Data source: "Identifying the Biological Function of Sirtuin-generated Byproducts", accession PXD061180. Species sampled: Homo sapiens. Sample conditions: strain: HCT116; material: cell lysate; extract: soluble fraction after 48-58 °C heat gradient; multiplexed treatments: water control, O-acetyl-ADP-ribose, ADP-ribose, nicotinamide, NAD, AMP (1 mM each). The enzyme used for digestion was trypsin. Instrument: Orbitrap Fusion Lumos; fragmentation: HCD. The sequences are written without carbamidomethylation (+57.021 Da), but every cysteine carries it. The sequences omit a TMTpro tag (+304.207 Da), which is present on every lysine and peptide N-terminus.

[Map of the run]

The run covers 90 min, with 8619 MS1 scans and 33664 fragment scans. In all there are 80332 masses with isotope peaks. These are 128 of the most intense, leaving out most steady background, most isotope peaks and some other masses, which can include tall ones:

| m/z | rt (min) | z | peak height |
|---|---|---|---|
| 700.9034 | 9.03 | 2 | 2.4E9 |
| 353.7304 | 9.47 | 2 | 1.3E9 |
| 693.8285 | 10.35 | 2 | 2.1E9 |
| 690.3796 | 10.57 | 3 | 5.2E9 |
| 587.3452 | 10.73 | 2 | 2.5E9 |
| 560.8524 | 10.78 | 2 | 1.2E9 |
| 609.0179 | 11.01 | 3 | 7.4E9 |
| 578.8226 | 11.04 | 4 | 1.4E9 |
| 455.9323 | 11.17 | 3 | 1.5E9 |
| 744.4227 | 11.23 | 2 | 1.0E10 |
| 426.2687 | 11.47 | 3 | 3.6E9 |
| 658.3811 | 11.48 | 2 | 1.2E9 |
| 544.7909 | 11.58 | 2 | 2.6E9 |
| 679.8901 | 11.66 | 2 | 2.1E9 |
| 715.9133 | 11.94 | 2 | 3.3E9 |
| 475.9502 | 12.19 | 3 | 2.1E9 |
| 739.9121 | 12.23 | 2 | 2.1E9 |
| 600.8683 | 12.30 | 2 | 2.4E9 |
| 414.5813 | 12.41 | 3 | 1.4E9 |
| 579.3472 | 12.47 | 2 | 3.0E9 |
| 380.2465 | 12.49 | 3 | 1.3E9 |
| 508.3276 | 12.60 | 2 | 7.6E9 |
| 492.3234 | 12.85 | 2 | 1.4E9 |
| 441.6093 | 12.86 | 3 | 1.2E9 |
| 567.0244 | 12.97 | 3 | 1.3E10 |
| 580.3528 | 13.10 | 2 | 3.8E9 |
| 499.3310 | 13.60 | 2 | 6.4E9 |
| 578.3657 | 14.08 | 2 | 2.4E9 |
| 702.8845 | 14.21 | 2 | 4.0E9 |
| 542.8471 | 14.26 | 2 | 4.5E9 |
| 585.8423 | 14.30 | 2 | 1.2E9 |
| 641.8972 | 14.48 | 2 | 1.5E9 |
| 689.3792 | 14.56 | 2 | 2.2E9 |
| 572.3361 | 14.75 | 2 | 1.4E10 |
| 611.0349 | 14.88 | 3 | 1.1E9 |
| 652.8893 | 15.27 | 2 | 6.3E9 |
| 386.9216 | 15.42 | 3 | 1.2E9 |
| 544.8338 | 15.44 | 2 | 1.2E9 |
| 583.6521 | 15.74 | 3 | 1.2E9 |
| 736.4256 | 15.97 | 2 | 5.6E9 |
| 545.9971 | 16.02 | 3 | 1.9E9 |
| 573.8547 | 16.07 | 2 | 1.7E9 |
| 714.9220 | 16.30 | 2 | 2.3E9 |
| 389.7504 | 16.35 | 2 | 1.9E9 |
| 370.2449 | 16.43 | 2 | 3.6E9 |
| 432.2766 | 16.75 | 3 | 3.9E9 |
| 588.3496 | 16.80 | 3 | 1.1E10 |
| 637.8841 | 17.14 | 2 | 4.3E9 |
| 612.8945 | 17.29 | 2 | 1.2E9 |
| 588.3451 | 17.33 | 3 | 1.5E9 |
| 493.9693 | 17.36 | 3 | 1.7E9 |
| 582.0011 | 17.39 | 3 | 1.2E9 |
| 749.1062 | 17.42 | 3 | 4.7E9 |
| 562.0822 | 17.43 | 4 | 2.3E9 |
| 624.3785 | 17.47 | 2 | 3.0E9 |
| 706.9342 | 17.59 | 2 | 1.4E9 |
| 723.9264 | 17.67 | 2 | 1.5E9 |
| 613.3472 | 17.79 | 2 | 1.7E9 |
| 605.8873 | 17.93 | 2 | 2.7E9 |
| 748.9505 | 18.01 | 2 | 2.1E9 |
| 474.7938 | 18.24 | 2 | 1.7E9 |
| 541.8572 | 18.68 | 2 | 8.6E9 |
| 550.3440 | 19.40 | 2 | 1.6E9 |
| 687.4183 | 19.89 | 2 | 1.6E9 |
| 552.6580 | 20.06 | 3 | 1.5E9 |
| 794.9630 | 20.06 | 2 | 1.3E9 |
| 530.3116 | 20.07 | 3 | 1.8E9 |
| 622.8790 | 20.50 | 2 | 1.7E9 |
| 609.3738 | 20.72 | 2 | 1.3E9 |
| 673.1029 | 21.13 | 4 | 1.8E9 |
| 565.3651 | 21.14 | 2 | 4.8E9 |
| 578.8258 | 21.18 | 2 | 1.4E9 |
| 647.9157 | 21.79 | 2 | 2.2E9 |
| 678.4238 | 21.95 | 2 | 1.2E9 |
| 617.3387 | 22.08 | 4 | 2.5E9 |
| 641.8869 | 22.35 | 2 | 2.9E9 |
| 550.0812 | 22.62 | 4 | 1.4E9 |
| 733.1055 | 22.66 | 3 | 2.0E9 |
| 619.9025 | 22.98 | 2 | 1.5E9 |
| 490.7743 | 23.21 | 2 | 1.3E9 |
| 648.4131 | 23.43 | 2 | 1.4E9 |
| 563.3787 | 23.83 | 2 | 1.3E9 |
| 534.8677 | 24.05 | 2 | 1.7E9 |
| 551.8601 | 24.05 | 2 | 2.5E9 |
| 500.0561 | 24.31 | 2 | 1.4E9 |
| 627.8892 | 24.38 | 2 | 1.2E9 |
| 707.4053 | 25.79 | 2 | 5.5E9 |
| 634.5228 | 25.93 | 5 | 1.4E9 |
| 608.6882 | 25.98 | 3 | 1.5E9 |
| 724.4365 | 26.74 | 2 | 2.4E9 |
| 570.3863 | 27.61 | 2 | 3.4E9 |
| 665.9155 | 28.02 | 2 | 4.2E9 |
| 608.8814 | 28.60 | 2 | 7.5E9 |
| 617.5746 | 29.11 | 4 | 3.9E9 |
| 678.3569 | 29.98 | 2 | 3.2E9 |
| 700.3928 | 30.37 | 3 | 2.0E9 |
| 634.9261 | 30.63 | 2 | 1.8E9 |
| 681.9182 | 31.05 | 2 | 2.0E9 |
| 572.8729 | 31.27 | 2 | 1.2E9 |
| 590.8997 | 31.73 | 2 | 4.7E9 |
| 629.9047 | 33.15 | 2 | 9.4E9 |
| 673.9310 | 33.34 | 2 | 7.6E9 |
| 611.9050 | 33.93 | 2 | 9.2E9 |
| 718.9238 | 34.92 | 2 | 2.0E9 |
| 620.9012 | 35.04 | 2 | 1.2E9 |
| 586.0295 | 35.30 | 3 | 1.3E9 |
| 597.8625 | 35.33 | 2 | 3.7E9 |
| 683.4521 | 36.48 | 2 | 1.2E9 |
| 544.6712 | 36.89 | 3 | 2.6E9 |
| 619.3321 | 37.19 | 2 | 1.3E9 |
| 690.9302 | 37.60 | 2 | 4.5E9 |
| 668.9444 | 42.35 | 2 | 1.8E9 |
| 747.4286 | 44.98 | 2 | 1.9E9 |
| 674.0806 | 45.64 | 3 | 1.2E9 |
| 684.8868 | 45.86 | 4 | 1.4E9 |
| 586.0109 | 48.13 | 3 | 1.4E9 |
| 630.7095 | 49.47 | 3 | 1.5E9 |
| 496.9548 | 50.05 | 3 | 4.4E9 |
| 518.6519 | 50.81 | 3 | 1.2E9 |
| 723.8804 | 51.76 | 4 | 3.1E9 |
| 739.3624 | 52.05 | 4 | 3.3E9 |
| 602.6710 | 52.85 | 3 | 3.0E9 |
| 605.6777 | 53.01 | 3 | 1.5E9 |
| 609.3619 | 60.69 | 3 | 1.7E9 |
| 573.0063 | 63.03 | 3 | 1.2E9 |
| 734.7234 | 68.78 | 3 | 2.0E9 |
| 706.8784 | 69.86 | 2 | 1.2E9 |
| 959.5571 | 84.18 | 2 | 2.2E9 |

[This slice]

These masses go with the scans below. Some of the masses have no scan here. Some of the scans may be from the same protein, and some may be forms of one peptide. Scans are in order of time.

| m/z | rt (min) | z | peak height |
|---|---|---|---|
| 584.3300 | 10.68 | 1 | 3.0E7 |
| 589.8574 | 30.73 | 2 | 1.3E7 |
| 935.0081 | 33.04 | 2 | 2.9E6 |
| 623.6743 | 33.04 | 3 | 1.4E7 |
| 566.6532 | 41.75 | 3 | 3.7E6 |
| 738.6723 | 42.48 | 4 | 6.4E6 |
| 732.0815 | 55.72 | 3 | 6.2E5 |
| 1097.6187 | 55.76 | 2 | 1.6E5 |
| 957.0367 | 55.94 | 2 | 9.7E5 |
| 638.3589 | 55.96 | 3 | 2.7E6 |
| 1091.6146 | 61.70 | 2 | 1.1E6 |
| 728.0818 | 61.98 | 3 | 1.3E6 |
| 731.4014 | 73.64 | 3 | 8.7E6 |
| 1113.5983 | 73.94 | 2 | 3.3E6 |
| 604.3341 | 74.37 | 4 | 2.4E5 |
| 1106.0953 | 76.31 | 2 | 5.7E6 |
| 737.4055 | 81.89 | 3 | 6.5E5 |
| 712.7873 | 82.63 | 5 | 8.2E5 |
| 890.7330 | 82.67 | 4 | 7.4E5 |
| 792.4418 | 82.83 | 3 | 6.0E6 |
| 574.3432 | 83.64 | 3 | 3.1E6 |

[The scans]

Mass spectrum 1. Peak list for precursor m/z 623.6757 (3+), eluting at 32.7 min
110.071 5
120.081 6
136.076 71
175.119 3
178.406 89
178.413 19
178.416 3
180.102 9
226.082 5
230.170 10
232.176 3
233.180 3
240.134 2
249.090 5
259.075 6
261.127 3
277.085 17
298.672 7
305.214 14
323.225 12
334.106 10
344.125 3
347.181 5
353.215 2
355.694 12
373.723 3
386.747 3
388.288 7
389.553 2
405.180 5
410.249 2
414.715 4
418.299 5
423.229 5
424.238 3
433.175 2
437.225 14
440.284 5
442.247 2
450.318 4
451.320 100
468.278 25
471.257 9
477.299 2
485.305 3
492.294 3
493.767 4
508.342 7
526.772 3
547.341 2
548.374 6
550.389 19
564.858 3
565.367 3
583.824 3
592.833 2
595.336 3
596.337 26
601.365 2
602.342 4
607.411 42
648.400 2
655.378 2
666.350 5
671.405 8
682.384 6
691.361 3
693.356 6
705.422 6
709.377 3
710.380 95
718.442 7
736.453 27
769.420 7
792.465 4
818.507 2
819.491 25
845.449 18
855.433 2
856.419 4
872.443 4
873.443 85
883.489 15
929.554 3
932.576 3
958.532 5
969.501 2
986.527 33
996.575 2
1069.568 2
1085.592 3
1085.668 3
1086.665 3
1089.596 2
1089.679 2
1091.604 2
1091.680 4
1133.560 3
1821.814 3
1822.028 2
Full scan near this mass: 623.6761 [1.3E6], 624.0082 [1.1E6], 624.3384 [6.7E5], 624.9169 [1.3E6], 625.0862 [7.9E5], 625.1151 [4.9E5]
Peptide call: YQNYIM(ox)EGVK
Posterior probability: 99%
Source protein: E3 ubiquitin-protein ligase RNF114 (RNF114, Q9Y508)
Identified fragments:
* 451.320 = y1
* 550.389 = y2
* 607.411 = y3
* 736.453 = y4
* 883.489 = y5
* 442.247 = y5++
* 996.575 = y6
* 468.278 = b1
* 596.337 = b2
* 710.380 = b3
* 873.443 = b4
* 986.527 = b5
* 1133.560 = b6
* 718.442 = y4-H2O
* 819.491 = y5-CH4SO
* 410.249 = y5-CH4SO++
* 932.576 = y6-CH4SO
* 693.356 = b3-NH3
* 855.433 = b4-H2O
* 856.419 = b4-NH3
* 969.501 = b5-NH3
* 1069.568 = b6-CH4SO
* 440.284 = a1
* 682.384 = a3
* 845.449 = a4
* 958.532 = a5
* 602.342 = precursor-CH4SO+++
* 249.090 = internal M(ox)E-CO
* 259.075 = internal M(ox)E-H2O
* 261.127 = internal IM(ox)
* 277.085 = internal M(ox)E
* 334.106 = internal M(ox)EG
* 433.175 = internal M(ox)EGV
* 136.076 = imm. Y
* 305.214 = tag ion

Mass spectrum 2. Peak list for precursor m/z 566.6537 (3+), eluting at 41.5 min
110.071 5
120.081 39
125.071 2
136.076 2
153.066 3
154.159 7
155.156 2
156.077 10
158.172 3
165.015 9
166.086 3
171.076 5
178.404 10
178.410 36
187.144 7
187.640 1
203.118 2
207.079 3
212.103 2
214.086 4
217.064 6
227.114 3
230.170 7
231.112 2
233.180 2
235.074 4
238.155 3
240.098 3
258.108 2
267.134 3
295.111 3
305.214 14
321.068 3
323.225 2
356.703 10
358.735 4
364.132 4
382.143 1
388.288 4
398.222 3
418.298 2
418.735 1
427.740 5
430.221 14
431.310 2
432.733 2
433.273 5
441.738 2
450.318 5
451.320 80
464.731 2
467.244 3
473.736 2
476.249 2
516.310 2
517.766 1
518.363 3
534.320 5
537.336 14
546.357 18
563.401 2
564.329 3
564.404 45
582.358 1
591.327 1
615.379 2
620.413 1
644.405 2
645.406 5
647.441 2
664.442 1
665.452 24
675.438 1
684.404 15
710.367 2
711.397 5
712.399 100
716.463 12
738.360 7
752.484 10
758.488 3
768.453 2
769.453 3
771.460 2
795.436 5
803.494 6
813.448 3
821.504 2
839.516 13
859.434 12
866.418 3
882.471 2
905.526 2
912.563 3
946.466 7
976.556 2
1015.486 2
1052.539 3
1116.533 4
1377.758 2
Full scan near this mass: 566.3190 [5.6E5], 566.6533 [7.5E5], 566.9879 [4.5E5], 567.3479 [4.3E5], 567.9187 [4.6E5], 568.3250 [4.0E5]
Peptide call: PYFM(ox)SSTLK
Posterior probability: 99%
Source protein: Choline transporter-like protein 2 (SLC44A2, Q8IWA5)
Identified fragments:
* 451.320 = y1
* 564.404 = y2
* 665.452 = y3
* 752.484 = y4
* 839.516 = y5
* 712.399 = b3
* 859.434 = b4
* 946.466 = b5
* 647.441 = y3-H2O
* 821.504 = y5-H2O
* 795.436 = b4-CH4SO
* 882.471 = b5-CH4SO
* 1015.486 = b6-H2O
* 1116.533 = b7-H2O
* 537.336 = a2
* 684.404 = a3
* 207.079 = internal M(ox)S-CO
* 217.064 = internal M(ox)S-H2O
* 235.074 = internal M(ox)S
* 295.111 = internal FM(ox)
* 364.132 = internal FM(ox)S-H2O
* 382.143 = internal FM(ox)S
* 120.081 = imm. F
* 136.076 = imm. Y
* 305.214 = tag ion

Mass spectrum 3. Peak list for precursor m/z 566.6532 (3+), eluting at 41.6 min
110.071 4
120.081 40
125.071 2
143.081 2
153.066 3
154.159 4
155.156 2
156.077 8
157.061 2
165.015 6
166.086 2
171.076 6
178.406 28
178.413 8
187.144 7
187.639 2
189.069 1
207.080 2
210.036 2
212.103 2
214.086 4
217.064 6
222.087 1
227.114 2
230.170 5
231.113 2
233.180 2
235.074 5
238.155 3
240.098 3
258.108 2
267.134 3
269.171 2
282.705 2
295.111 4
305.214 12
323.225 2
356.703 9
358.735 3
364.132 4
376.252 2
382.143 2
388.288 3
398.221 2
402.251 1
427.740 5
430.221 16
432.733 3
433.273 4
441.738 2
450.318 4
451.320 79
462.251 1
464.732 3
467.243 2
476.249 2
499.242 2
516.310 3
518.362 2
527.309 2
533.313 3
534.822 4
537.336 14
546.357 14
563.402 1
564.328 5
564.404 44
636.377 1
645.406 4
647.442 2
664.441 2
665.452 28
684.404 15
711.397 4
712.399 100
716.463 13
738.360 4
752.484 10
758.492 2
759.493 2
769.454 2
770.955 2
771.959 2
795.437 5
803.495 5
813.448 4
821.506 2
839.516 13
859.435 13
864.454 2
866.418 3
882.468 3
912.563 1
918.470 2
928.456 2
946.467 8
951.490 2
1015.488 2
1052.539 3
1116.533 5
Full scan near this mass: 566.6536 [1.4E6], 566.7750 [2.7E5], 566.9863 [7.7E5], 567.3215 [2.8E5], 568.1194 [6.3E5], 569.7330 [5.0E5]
The same precursor as scan 2 and at about the same time. Shared peaks include that scan's b3, b4, b5, y1, y2, y3, y4 and y5.
Peptide call: PYFM(ox)SSTLK
Posterior probability: 99%
Source protein: Choline transporter-like protein 2 (SLC44A2, Q8IWA5)
Identified fragments:
* 451.320 = y1
* 564.404 = y2
* 282.705 = y2++
* 665.452 = y3
* 752.484 = y4
* 839.516 = y5
* 712.399 = b3
* 859.435 = b4
* 946.467 = b5
* 647.442 = y3-H2O
* 821.506 = y5-H2O
* 795.437 = b4-CH4SO
* 882.468 = b5-CH4SO
* 928.456 = b5-H2O
* 1015.488 = b6-H2O
* 1116.533 = b7-H2O
* 537.336 = a2
* 684.404 = a3
* 918.470 = a5
* 207.080 = internal M(ox)S-CO
* 217.064 = internal M(ox)S-H2O
* 235.074 = internal M(ox)S
* 295.111 = internal FM(ox)
* 364.132 = internal FM(ox)S-H2O
* 382.143 = internal FM(ox)S
* 120.081 = imm. F
* 305.214 = tag ion

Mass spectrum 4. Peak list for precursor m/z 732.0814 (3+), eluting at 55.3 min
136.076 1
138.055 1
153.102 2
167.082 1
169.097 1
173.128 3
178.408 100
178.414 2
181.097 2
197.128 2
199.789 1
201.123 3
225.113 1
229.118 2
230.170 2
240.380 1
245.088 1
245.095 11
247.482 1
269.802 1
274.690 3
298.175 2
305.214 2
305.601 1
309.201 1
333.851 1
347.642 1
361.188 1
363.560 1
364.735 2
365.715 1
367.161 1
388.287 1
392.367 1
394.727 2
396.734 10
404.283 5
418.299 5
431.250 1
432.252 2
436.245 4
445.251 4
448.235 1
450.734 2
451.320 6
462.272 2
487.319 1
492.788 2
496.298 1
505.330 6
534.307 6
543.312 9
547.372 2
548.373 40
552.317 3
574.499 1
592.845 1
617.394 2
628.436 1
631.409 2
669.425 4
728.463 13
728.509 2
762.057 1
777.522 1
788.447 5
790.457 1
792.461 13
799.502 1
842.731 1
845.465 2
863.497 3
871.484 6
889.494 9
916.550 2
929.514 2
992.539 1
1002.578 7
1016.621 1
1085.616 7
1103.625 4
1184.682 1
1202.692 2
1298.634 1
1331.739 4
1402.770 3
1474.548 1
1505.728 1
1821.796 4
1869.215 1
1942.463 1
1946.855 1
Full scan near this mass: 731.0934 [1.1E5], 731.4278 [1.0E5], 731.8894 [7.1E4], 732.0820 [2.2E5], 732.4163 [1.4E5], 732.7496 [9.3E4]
Peptide call: LSPEGTLTVEAPM(ox)PK
Posterior probability: 98%
Source protein: Heat shock protein beta-1 (HSPB1, P04792)
Identified fragments:
* 451.320 = y1
* 548.373 = y2
* 274.690 = y2++
* 792.461 = y4
* 396.734 = y4++
* 863.497 = y5
* 432.252 = y5++
* 992.539 = y6
* 418.299 = b1
* 505.330 = b2
* 788.447 = b5
* 889.494 = b6
* 1002.578 = b7
* 1103.625 = b8
* 1202.692 = b9
* 1331.739 = b10
* 1402.770 = b11
* 631.409 = y3-CH4SO
* 728.463 = y4-CH4SO
* 364.735 = y4-CH4SO++
* 799.502 = y5-CH4SO
* 487.319 = b2-H2O
* 871.484 = b6-H2O
* 1085.616 = b8-H2O
* 1184.682 = b9-H2O
* 305.214 = tag ion

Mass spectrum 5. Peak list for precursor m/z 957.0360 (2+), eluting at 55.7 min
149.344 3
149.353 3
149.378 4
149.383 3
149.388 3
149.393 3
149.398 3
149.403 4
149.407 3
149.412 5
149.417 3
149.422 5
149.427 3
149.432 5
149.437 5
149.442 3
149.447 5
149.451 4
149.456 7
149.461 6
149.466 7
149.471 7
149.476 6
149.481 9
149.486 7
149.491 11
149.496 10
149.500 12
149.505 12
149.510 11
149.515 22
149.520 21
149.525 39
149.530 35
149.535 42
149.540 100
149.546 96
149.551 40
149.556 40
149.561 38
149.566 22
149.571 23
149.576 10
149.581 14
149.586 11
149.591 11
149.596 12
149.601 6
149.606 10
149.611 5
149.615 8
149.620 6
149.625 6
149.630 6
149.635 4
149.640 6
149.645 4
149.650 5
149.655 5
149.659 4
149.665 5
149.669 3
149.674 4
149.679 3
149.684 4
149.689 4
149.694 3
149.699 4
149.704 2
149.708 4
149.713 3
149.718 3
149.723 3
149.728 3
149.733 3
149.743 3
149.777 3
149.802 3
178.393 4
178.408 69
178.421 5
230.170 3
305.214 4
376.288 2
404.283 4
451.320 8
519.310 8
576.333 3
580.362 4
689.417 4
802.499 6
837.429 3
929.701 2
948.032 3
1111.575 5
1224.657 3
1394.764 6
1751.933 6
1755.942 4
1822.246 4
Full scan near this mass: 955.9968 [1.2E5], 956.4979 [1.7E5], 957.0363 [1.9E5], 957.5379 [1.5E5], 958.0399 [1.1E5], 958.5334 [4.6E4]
Peptide call: VDGILSNCGIEK
Posterior probability: 90%
Source protein: F-box DNA helicase 1 (FBH1, Q8NFZ0)
Identified fragments:
* 451.320 = y1
* 580.362 = y2
* 1111.575 = y7
* 1224.657 = y8
* 1394.764 = y10
* 404.283 = b1
* 519.310 = b2
* 576.333 = b3
* 689.417 = b4
* 802.499 = b5
* 376.288 = a1
* 948.032 = precursor-H2O++
* 305.214 = tag ion

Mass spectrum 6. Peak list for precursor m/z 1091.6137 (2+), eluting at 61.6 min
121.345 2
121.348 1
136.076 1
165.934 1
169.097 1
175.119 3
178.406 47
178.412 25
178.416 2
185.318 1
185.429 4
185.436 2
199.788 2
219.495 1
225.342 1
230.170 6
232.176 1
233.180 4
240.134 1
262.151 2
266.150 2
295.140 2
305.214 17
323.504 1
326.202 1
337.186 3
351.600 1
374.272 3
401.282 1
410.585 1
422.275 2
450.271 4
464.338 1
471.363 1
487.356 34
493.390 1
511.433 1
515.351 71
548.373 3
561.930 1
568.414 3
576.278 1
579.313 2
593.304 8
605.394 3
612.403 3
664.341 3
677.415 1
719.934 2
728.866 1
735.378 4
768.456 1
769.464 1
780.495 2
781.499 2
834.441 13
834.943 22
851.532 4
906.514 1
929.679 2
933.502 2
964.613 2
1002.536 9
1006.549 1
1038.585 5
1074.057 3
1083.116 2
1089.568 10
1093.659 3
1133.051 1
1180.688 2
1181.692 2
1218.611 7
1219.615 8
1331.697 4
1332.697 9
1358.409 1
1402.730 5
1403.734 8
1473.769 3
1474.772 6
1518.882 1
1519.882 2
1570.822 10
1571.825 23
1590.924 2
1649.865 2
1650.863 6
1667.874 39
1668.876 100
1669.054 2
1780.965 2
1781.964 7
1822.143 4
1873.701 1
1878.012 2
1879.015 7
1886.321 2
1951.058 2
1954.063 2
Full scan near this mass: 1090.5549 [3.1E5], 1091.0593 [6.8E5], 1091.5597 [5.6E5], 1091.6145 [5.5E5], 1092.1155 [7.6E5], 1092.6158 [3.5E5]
Peptide call: PLPPAAIESPAVAAPAYSR
Posterior probability: 99%
Source protein: Heat shock protein beta-1 (HSPB1, P04792)
Identified fragments:
* 175.119 = y1
* 262.151 = y2
* 593.304 = y5
* 664.341 = y6
* 735.378 = y7
* 834.441 = y8
* 1002.536 = y10
* 1089.568 = y11
* 1218.611 = y12
* 1331.697 = y13
* 1402.730 = y14
* 1473.769 = y15
* 1570.822 = y16
* 1667.874 = y17
* 1780.965 = y18
* 515.351 = b2
* 612.403 = b3
* 780.495 = b5
* 851.532 = b6
* 964.613 = b7
* 1093.659 = b8
* 1180.688 = b9
* 1518.882 = b13
* 576.278 = y5-NH3
* 1649.865 = y17-H2O
* 374.272 = a1
* 487.356 = a2
* 240.134 = internal PAA
* 266.150 = internal PPA
* 337.186 = internal PPAA
* 450.271 = internal PPAAI
* 579.313 = internal PPAAIE
* 136.076 = imm. Y
* 305.214 = tag ion
* 781.499 = b5 isotope
* 1181.692 = b9 isotope
* 1219.615 = y12 isotope
* 1403.734 = y14 isotope
* 1519.882 = b13 isotope

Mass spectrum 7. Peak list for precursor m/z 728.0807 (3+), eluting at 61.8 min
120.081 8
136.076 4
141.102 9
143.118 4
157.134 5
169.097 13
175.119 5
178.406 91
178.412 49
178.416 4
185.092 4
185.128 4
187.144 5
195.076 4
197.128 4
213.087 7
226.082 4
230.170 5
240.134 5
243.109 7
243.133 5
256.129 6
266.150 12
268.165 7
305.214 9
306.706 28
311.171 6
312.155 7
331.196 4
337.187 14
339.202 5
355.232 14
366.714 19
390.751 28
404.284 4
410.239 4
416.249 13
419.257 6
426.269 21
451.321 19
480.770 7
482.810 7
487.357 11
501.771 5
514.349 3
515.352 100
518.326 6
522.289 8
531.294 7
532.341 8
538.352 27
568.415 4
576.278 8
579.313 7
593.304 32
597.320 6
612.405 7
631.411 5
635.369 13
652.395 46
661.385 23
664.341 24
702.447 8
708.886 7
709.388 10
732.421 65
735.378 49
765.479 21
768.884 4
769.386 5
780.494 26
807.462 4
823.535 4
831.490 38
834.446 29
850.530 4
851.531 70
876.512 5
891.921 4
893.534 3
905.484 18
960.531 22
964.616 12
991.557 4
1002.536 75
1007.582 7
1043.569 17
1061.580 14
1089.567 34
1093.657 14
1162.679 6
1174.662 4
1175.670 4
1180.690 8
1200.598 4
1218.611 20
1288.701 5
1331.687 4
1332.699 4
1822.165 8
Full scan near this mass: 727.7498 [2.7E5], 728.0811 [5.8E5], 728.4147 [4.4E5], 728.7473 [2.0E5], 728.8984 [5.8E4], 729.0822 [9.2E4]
The same neutral mass as scan 6, in a different charge state and at about the same time. The peaks in common include scan 6's y5, y6, y7, y8, y10, y11, y12 and y13.
Peptide call: PLPPAAIESPAVAAPAYSR
Posterior probability: 99%
Source protein: Heat shock protein beta-1 (HSPB1, P04792)
Identified fragments:
* 175.119 = y1
* 593.304 = y5
* 664.341 = y6
* 735.378 = y7
* 834.446 = y8
* 905.484 = y9
* 1002.536 = y10
* 501.771 = y10++
* 1089.567 = y11
* 1218.611 = y12
* 1331.687 = y13
* 515.352 = b2
* 612.405 = b3
* 780.494 = b5
* 851.531 = b6
* 964.616 = b7
* 1093.657 = b8
* 1180.690 = b9
* 576.278 = y5-NH3
* 1200.598 = y12-H2O
* 1162.679 = b9-H2O
* 487.357 = a2
* 823.535 = a6
* 240.134 = internal PAA
* 256.129 = internal SPA
* 266.150 = internal PPA
* 268.165 = internal PAV
* 311.171 = internal AAPA
* 337.187 = internal PPAA
* 339.202 = internal PAVA
* 410.239 = internal PAVAA
* 579.313 = internal PPAAIE
* 136.076 = imm. Y
* 305.214 = tag ion
* 1332.699 = y13 isotope

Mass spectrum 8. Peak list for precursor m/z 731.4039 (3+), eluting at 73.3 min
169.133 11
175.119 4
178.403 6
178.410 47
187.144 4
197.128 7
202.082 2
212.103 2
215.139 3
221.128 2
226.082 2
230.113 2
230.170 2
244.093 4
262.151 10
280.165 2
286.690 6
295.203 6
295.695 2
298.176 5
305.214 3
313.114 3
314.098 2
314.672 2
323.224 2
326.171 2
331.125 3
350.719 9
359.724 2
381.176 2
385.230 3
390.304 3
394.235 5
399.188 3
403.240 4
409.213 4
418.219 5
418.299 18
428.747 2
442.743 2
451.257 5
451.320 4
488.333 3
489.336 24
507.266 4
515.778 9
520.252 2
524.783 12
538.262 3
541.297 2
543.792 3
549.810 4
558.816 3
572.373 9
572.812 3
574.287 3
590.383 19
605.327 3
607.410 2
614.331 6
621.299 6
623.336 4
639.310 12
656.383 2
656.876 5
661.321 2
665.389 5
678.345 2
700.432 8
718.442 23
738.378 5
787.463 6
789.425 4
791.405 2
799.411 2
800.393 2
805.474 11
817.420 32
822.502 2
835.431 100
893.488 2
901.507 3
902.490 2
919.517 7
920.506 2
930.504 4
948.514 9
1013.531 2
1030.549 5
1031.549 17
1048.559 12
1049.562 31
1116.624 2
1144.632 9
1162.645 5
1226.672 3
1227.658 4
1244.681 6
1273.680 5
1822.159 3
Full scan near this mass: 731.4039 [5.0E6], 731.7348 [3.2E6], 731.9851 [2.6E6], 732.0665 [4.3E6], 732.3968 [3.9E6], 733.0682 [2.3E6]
Peptide call: LATQSNEIT(-h2o)IPVTFESR
Posterior probability: 50%
Close rivals: LATQSNE(-h2o)ITIPVTFESR (prob. 35%)
The peaks do not settle the modification site.
Source protein: Heat shock protein beta-1 (HSPB1, P04792)
Identified fragments for the leading candidate:
* 175.119 = y1
* 262.151 = y2
* 538.262 = y4
* 639.310 = y5
* 738.378 = y6
* 835.431 = y7
* 418.219 = y7++
* 948.514 = y8
* 1031.549 = y9
* 1144.632 = y10
* 1273.680 = y11
* 418.299 = b1
* 489.336 = b2
* 590.383 = b3
* 718.442 = b4
* 805.474 = b5
* 919.517 = b6
* 1048.559 = b7
* 1244.681 = b9
* 520.252 = y4-H2O
* 621.299 = y5-H2O
* 817.420 = y7-H2O
* 409.213 = y7-H2O++
* 930.504 = y8-H2O
* 572.373 = b3-H2O
* 700.432 = b4-H2O
* 787.463 = b5-H2O
* 901.507 = b6-H2O
* 902.490 = b6-NH3
* 1030.549 = b7-H2O
* 1226.672 = b9-H2O
* 1227.658 = b9-NH3
* 390.304 = a1
* 169.133 = internal IT(-h2o)-CO
* 197.128 = internal IT(-h2o)
* 202.082 = internal SN
* 212.103 = internal TQ-H2O
* 226.082 = internal NE-H2O
* 230.113 = internal TQ
* 244.093 = internal NE
* 280.165 = internal PVT-H2O
* 298.176 = internal PVT
* 313.114 = internal SNE-H2O
* 326.171 = internal EIT(-h2o)
* 331.125 = internal SNE
* 574.287 = internal PVTFE
* 661.321 = internal PVTFES
* 305.214 = tag ion

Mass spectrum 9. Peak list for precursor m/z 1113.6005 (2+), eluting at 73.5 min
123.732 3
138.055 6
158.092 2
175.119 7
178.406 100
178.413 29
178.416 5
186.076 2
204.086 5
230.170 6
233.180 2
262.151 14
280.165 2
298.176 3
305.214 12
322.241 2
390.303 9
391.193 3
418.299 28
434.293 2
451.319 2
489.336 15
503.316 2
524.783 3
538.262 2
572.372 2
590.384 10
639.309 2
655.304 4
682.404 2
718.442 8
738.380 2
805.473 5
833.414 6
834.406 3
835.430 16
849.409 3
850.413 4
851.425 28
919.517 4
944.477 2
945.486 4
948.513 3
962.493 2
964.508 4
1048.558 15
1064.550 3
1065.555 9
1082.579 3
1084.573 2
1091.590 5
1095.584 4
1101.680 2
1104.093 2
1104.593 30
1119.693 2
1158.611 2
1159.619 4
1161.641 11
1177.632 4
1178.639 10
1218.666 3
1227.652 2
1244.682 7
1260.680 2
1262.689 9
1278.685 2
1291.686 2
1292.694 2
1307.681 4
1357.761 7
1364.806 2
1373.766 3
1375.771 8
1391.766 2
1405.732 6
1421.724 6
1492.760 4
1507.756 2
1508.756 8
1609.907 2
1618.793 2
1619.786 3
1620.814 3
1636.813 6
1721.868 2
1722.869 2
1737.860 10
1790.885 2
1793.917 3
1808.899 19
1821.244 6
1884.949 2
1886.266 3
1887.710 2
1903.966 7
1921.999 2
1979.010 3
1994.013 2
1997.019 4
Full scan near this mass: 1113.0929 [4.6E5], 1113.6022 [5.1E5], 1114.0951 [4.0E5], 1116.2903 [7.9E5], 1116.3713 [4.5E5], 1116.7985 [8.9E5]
Peptide call: LATQSNEITIP(ox)VTFESR
Posterior probability: 75%
Source protein: Heat shock protein beta-1 (HSPB1, P04792), if the peptide is right
Identified fragments:
* 175.119 = y1
* 262.151 = y2
* 391.193 = y3
* 538.262 = y4
* 639.309 = y5
* 738.380 = y6
* 851.425 = y7
* 964.508 = y8
* 1065.555 = y9
* 1178.639 = y10
* 1307.681 = y11
* 1421.724 = y12
* 1508.756 = y13
* 1636.813 = y14
* 1737.860 = y15
* 1808.899 = y16
* 418.299 = b1
* 489.336 = b2
* 590.384 = b3
* 718.442 = b4
* 805.473 = b5
* 919.517 = b6
* 1048.558 = b7
* 1161.641 = b8
* 1262.689 = b9
* 1375.771 = b10
* 158.092 = y1-NH3
* 833.414 = y7-H2O
* 834.406 = y7-NH3
* 1618.793 = y14-H2O
* 1619.786 = y14-NH3
* 1790.885 = y16-H2O
* 572.372 = b3-H2O
* 1244.682 = b9-H2O
* 1357.761 = b10-H2O
* 390.303 = a1
* 1104.593 = precursor-H2O++
* 305.214 = tag ion

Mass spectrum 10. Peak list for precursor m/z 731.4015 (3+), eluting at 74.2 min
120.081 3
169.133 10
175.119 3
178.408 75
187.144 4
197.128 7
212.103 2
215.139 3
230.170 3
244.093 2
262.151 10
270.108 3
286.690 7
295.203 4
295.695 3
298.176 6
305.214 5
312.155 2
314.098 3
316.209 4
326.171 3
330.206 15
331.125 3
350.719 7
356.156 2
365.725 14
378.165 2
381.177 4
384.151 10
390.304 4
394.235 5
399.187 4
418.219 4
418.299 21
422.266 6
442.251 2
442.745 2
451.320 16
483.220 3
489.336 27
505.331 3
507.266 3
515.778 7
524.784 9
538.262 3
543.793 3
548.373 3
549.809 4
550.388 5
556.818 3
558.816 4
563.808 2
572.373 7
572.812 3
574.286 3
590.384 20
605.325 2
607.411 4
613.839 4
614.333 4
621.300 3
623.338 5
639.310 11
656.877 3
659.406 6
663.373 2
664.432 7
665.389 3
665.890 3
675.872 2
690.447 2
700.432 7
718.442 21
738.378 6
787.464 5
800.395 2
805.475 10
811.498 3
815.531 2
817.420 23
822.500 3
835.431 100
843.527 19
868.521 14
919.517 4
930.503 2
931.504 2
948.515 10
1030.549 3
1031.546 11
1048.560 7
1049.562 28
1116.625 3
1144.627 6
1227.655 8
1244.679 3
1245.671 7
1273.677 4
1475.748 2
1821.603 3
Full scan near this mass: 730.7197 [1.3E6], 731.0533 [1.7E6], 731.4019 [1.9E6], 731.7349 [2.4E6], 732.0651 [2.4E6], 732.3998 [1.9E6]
Peptide call: LATQSNEIT(-h2o)IPVTFESR
Posterior probability: 70%
Close rivals: LATQSNE(-h2o)ITIPVTFESR (prob. 5%)
The peaks do not settle the modification site.
Source protein: Heat shock protein beta-1 (HSPB1, P04792), if the peptide is right
Identified fragments for the leading candidate:
* 175.119 = y1
* 262.151 = y2
* 538.262 = y4
* 639.310 = y5
* 738.378 = y6
* 835.431 = y7
* 418.219 = y7++
* 948.515 = y8
* 1031.546 = y9
* 1144.627 = y10
* 1273.677 = y11
* 418.299 = b1
* 489.336 = b2
* 590.384 = b3
* 718.442 = b4
* 805.475 = b5
* 919.517 = b6
* 1048.560 = b7
* 1244.679 = b9
* 621.300 = y5-H2O
* 817.420 = y7-H2O
* 930.503 = y8-H2O
* 572.373 = b3-H2O
* 700.432 = b4-H2O
* 787.464 = b5-H2O
* 1030.549 = b7-H2O
* 1227.655 = b9-NH3
* 390.304 = a1
* 690.447 = a4
* 169.133 = internal IT(-h2o)-CO
* 197.128 = internal IT(-h2o)
* 244.093 = internal NE
* 298.176 = internal PVT
* 326.171 = internal EIT(-h2o)
* 331.125 = internal SNE
* 378.165 = internal TFE
* 574.286 = internal PVTFE
* 120.081 = imm. F
* 305.214 = tag ion
* 931.504 = y8-H2O isotope

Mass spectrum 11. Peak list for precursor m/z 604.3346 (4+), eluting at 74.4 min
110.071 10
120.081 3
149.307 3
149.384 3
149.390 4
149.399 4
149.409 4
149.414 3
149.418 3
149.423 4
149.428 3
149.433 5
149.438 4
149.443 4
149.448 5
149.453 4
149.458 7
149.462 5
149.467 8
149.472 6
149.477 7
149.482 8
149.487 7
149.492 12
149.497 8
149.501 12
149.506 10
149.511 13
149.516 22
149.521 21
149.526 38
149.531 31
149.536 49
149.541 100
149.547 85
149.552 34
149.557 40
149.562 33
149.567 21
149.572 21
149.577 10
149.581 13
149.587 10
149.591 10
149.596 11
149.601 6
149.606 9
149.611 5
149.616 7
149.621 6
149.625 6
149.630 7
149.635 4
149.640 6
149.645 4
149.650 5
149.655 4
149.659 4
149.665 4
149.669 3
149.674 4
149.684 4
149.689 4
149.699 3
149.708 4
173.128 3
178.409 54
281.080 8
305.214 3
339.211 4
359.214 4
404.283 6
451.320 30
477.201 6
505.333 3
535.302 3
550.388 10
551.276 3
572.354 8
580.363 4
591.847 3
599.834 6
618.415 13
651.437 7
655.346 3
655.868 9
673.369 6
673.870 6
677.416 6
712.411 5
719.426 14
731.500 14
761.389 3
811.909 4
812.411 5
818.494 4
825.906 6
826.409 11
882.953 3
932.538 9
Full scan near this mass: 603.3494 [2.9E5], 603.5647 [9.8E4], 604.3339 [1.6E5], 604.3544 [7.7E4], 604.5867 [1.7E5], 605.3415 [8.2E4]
Peptide call: VSLDVNHFAPDELTVK + a sodium ion in place of a proton (+21.982 Da) (site open)
Posterior probability: 40%
Source protein: Heat shock protein beta-1 (HSPB1, P04792), if the peptide is right
Identified fragments:
* 451.320 = y1
* 550.388 = y2
* 651.437 = y3
* 599.834 = y8++
* 673.369 = y9++
* 404.283 = b1
* 719.426 = b4
* 818.494 = b5
* 932.538 = b6
* 535.302 = b7++
* 761.389 = b11++
* 825.906 = b12++
* 110.071 = imm. H
* 120.081 = imm. F
* 305.214 = tag ion
* 673.870 = y9++ isotope
* 826.409 = b12++ isotope

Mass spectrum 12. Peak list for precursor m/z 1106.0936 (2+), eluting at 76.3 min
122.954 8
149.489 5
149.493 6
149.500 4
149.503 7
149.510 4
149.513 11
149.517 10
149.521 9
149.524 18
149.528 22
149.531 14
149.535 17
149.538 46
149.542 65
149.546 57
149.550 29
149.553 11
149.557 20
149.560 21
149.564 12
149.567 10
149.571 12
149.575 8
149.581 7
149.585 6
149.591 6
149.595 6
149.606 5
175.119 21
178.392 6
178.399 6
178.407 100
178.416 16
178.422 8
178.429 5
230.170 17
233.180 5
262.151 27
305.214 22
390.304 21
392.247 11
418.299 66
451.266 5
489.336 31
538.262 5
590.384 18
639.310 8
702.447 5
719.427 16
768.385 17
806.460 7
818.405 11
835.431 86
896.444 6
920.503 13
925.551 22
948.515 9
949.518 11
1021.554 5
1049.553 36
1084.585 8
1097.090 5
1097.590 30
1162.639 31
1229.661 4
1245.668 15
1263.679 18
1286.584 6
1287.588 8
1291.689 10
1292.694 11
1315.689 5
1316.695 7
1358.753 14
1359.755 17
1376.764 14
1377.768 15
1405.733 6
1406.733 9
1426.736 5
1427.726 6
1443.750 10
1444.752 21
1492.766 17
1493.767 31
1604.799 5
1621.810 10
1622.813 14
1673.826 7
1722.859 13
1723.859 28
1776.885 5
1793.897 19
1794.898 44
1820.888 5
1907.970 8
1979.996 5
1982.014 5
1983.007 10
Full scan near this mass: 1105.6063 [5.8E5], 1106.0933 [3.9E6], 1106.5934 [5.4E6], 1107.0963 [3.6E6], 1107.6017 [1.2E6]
Peptide call: LATQ(deam)SNEITIPVTFESR
Posterior probability: 99%
Source protein: Heat shock protein beta-1 (HSPB1, P04792)
Identified fragments:
* 175.119 = y1
* 262.151 = y2
* 538.262 = y4
* 639.310 = y5
* 835.431 = y7
* 948.515 = y8
* 1291.689 = y11
* 1405.733 = y12
* 1492.766 = y13
* 1621.810 = y14
* 1722.859 = y15
* 1793.897 = y16
* 418.299 = b1
* 489.336 = b2
* 590.384 = b3
* 719.427 = b4
* 806.460 = b5
* 920.503 = b6
* 1049.553 = b7
* 1162.639 = b8
* 1263.679 = b9
* 1376.764 = b10
* 818.405 = y7-NH3
* 1245.668 = b9-H2O
* 1358.753 = b10-H2O
* 390.304 = a1
* 1021.554 = a7
* 1097.090 = precursor-H2O++
* 1097.590 = precursor-NH3++
* 305.214 = tag ion
* 949.518 = y8 isotope
* 1292.694 = y11 isotope
* 1359.755 = b10-H2O isotope
* 1377.768 = b10 isotope
* 1406.733 = y12 isotope
* 1493.767 = y13 isotope
* 1622.813 = y14 isotope

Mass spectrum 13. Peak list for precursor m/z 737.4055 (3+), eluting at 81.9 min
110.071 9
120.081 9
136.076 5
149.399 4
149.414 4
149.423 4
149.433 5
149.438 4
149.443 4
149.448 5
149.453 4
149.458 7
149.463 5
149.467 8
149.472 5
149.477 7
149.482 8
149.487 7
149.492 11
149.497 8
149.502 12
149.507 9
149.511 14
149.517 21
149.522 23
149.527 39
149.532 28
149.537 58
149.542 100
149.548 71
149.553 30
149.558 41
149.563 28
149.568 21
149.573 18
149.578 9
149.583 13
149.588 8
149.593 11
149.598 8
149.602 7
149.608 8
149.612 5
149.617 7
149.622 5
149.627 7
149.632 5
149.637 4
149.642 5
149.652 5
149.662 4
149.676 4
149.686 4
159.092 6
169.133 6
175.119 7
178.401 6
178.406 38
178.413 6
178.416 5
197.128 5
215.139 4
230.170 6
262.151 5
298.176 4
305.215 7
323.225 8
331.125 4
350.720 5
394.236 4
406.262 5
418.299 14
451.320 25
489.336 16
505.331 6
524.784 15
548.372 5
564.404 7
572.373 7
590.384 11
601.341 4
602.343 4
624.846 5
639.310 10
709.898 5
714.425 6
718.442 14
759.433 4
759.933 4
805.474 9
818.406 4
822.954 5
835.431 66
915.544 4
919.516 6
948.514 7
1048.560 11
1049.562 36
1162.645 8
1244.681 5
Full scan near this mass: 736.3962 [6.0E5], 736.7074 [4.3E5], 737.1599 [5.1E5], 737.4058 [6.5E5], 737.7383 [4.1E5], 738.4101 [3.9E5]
Against scan 12, the neutral mass is about 0.98 Da lighter. Shared peaks include that scan's b1, b2, b3, y1, y2, y5, y7 and y8. Moved by the same mass: that scan's b4 to 718.442, b5 to 805.474, b6 to 919.516, b7 to 1048.560.
Peptide call: LATQSNEITIPVTFESR
Posterior probability: 99%
Source protein: Heat shock protein beta-1 (HSPB1, P04792)
Identified fragments:
* 175.119 = y1
* 262.151 = y2
* 639.310 = y5
* 835.431 = y7
* 948.514 = y8
* 1049.562 = y9
* 1162.645 = y10
* 418.299 = b1
* 489.336 = b2
* 590.384 = b3
* 718.442 = b4
* 805.474 = b5
* 919.516 = b6
* 1048.560 = b7
* 818.406 = y7-NH3
* 572.373 = b3-H2O
* 1244.681 = b9-H2O
* 298.176 = internal PVT
* 331.125 = internal SNE
* 120.081 = imm. F
* 305.215 = tag ion

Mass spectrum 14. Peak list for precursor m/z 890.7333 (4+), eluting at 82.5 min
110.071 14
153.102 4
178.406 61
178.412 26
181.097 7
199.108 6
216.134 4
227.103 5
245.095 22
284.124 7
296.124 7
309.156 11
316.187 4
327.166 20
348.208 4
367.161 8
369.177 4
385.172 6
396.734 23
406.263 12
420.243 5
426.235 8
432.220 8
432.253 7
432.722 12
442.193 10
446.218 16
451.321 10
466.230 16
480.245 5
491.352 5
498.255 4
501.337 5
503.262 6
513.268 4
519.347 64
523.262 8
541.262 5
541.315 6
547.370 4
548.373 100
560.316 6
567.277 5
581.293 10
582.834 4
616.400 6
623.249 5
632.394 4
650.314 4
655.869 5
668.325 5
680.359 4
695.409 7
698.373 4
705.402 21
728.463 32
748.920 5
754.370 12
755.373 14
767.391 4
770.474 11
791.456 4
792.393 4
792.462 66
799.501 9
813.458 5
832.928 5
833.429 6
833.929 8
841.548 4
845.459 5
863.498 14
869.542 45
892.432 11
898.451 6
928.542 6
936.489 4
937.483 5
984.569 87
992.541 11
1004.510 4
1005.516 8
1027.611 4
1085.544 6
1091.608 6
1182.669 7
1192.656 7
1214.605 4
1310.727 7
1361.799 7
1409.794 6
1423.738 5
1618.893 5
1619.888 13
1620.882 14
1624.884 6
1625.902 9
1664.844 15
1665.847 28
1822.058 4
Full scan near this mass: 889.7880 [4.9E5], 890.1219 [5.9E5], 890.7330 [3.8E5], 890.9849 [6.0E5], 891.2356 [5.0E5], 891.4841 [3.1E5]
Compared with scan 4, the neutral mass is about 1365.68 Da heavier. Recurring here: that scan's y1, y2, y4, y4++, y5, y5++ and y6.
Peptide call: TLPPGVDPTQVSSSLSPEGTLTVEAPM(ox)PK
Posterior probability: 99%
Source protein: Heat shock protein beta-1 (HSPB1, P04792)
Identified fragments:
* 451.321 = y1
* 548.373 = y2
* 695.409 = y3
* 348.208 = y3++
* 792.462 = y4
* 396.734 = y4++
* 863.498 = y5
* 432.253 = y5++
* 992.541 = y6
* 1091.608 = y7
* 1192.656 = y8
* 845.459 = y13++
* 406.263 = b1
* 519.347 = b2
* 616.400 = b3
* 770.474 = b5
* 869.542 = b6
* 984.569 = b7
* 1182.669 = b9
* 1310.727 = b10
* 1409.794 = b11
* 728.463 = y4-CH4SO
* 799.501 = y5-CH4SO
* 928.542 = y6-CH4SO
* 1027.611 = y7-CH4SO
* 1625.902 = y13-CH4SO
* 813.458 = y13-CH4SO++
* 501.337 = b2-H2O
* 491.352 = a2
* 841.548 = a6
* 181.097 = internal PT-H2O
* 199.108 = internal PT
* 227.103 = internal PE
* 245.095 = internal PM(ox)
* 284.124 = internal PEG
* 309.156 = internal PTQ-H2O
* 316.187 = internal TLT
* 327.166 = internal PTQ
* 369.177 = internal PGVD
* 385.172 = internal PEGT
* 426.235 = internal PTQV
* 442.193 = internal DPTQ
* 466.230 = internal PPGVD
* 498.255 = internal PEGTL
* 513.268 = internal PTQVS
* 567.277 = internal PGVDPT

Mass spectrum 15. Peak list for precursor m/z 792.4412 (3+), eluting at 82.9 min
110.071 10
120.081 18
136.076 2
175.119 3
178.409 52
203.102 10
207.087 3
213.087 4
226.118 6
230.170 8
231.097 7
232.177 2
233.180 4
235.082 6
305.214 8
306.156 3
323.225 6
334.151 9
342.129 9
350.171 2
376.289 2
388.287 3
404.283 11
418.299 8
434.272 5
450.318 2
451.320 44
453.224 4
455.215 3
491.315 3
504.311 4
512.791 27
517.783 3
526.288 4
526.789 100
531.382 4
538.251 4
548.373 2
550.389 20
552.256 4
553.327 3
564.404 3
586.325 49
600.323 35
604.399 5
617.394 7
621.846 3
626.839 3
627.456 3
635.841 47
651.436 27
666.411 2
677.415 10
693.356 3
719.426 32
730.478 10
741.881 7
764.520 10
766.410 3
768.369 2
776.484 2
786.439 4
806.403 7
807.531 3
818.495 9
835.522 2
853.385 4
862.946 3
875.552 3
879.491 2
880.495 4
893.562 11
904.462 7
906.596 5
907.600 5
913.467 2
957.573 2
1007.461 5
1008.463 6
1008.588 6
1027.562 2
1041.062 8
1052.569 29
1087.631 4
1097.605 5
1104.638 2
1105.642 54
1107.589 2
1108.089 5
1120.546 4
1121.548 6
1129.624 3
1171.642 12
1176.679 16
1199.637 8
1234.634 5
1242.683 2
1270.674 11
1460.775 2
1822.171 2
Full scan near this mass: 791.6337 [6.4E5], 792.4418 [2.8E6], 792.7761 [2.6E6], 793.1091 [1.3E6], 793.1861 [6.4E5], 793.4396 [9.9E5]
Peptide call: VSLDVN(-nh3)HFAPDELTVK
Posterior probability: 75%
Source protein: Heat shock protein beta-1 (HSPB1, P04792), if the peptide is right
Identified fragments:
* 451.320 = y1
* 550.389 = y2
* 651.436 = y3
* 764.520 = y4
* 893.562 = y5
* 1008.588 = y6
* 1105.642 = y7
* 553.327 = y7++
* 1176.679 = y8
* 404.283 = b1
* 491.315 = b2
* 604.399 = b3
* 719.426 = b4
* 818.495 = b5
* 1052.569 = b7
* 526.789 = b7++
* 1199.637 = b8
* 600.323 = b8++
* 1270.674 = b9
* 635.841 = b9++
* 741.881 = b11++
* 806.403 = b12++
* 862.946 = b13++
* 913.467 = b14++
* 875.552 = y5-H2O
* 1087.631 = y7-H2O
* 517.783 = b7-H2O++
* 626.839 = b9-H2O++
* 904.462 = b14-H2O++
* 376.289 = a1
* 1171.642 = a8
* 1242.683 = a9
* 786.439 = precursor-H2O+++
* 207.087 = internal N(-nh3)H-CO
* 213.087 = internal PD
* 235.082 = internal N(-nh3)H
* 334.151 = internal VN(-nh3)H
* 342.129 = internal PDE
* 453.224 = internal HFAP
* 455.215 = internal PDEL
* 110.071 = imm. H
* 120.081 = imm. F
* 305.214 = tag ion

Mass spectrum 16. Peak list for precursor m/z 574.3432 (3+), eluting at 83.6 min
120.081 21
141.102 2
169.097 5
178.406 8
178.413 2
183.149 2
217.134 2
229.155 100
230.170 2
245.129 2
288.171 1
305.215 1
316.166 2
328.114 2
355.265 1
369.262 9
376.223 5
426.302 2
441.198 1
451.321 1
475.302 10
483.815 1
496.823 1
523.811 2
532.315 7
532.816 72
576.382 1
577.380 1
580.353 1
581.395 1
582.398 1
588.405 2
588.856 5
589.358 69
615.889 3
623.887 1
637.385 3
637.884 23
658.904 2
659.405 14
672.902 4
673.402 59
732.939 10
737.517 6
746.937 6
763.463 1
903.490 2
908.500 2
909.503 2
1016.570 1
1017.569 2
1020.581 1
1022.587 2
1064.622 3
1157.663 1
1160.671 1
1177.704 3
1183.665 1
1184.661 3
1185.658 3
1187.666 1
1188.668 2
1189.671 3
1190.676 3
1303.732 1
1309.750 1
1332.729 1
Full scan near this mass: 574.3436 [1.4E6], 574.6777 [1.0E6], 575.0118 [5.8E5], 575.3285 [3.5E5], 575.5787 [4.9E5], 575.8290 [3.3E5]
Peptide call: KPDDLPAFPL
Posterior probability: 99%
Source protein: Choline transporter-like protein 2 (SLC44A2, Q8IWA5)
Identified fragments:
* 229.155 = y2
* 376.223 = y3
* 737.517 = b1
* 369.262 = b1++
* 475.302 = b3++
* 1064.622 = b4
* 532.816 = b4++
* 1177.704 = b5
* 589.358 = b5++
* 637.884 = b6++
* 673.402 = b7++
* 746.937 = b8++
* 523.811 = b4-H2O++
* 1160.671 = b5-NH3
* 580.353 = b5-H2O++
* 141.102 = internal PA-CO
* 169.097 = internal PA
* 217.134 = internal FP-CO
* 245.129 = internal FP
* 316.166 = internal PAF
* 328.114 = internal PDD
* 441.198 = internal PDDL
* 120.081 = imm. F
* 305.215 = tag ion

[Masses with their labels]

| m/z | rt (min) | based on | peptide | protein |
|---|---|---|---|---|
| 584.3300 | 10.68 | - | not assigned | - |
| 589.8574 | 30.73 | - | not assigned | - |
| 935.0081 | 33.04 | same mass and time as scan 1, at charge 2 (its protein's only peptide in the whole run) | YQNYIM(ox)EGVK | RNF114 (rests on one peptide) |
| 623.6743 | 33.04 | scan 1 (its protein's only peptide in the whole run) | YQNYIM(ox)EGVK | RNF114 (rests on one peptide) |
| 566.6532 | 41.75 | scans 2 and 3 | PYFM(ox)SSTLK | SLC44A2 |
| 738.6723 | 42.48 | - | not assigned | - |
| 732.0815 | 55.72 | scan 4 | LSPEGTLTVEAPM(ox)PK | HSPB1 |
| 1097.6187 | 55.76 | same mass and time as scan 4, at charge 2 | LSPEGTLTVEAPM(ox)PK | HSPB1 |
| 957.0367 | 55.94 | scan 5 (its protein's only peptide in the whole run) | VDGILSNCGIEK | FBH1 (rests on one peptide) |
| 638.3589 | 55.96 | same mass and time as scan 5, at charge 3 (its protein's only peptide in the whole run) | VDGILSNCGIEK | FBH1 (rests on one peptide) |
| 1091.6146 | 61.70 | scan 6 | PLPPAAIESPAVAAPAYSR | HSPB1 |
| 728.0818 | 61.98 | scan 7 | PLPPAAIESPAVAAPAYSR | HSPB1 |
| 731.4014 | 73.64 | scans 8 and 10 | LATQSNEIT(-h2o)IPVTFESR (uncertain) | HSPB1, if the peptide is right |
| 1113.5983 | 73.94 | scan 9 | LATQSNEITIP(ox)VTFESR (uncertain) | HSPB1, if the peptide is right |
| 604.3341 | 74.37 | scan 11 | VSLDVNHFAPDELTVK with a sodium ion in place of a proton (+21.982 Da) (unlocalised) (only a guess) | HSPB1, if the peptide is right |
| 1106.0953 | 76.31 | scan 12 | LATQ(deam)SNEITIPVTFESR | HSPB1 |
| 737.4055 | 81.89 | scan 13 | LATQSNEITIPVTFESR | HSPB1 |
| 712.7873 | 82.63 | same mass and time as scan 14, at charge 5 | TLPPGVDPTQVSSSLSPEGTLTVEAPM(ox)PK | HSPB1 |
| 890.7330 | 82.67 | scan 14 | TLPPGVDPTQVSSSLSPEGTLTVEAPM(ox)PK | HSPB1 |
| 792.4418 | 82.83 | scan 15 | VSLDVN(-nh3)HFAPDELTVK (uncertain) | HSPB1, if the peptide is right |
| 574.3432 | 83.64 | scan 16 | KPDDLPAFPL | SLC44A2 |

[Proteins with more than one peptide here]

- Scans 2, 3 and 16: 2 peptides of Choline transporter-like protein 2 (SLC44A2, Q8IWA5). These scans cover residues 481-490 and 685-693 of its 706 residues.
- Scans 4, 6, 7, 8, 12, 13 and 14: 4 peptides of Heat shock protein beta-1 (HSPB1, P04792). These scans cover residues 57-75 and 143-188 of its 205 residues. Scans 9, 10, 11 and 15 may belong here too.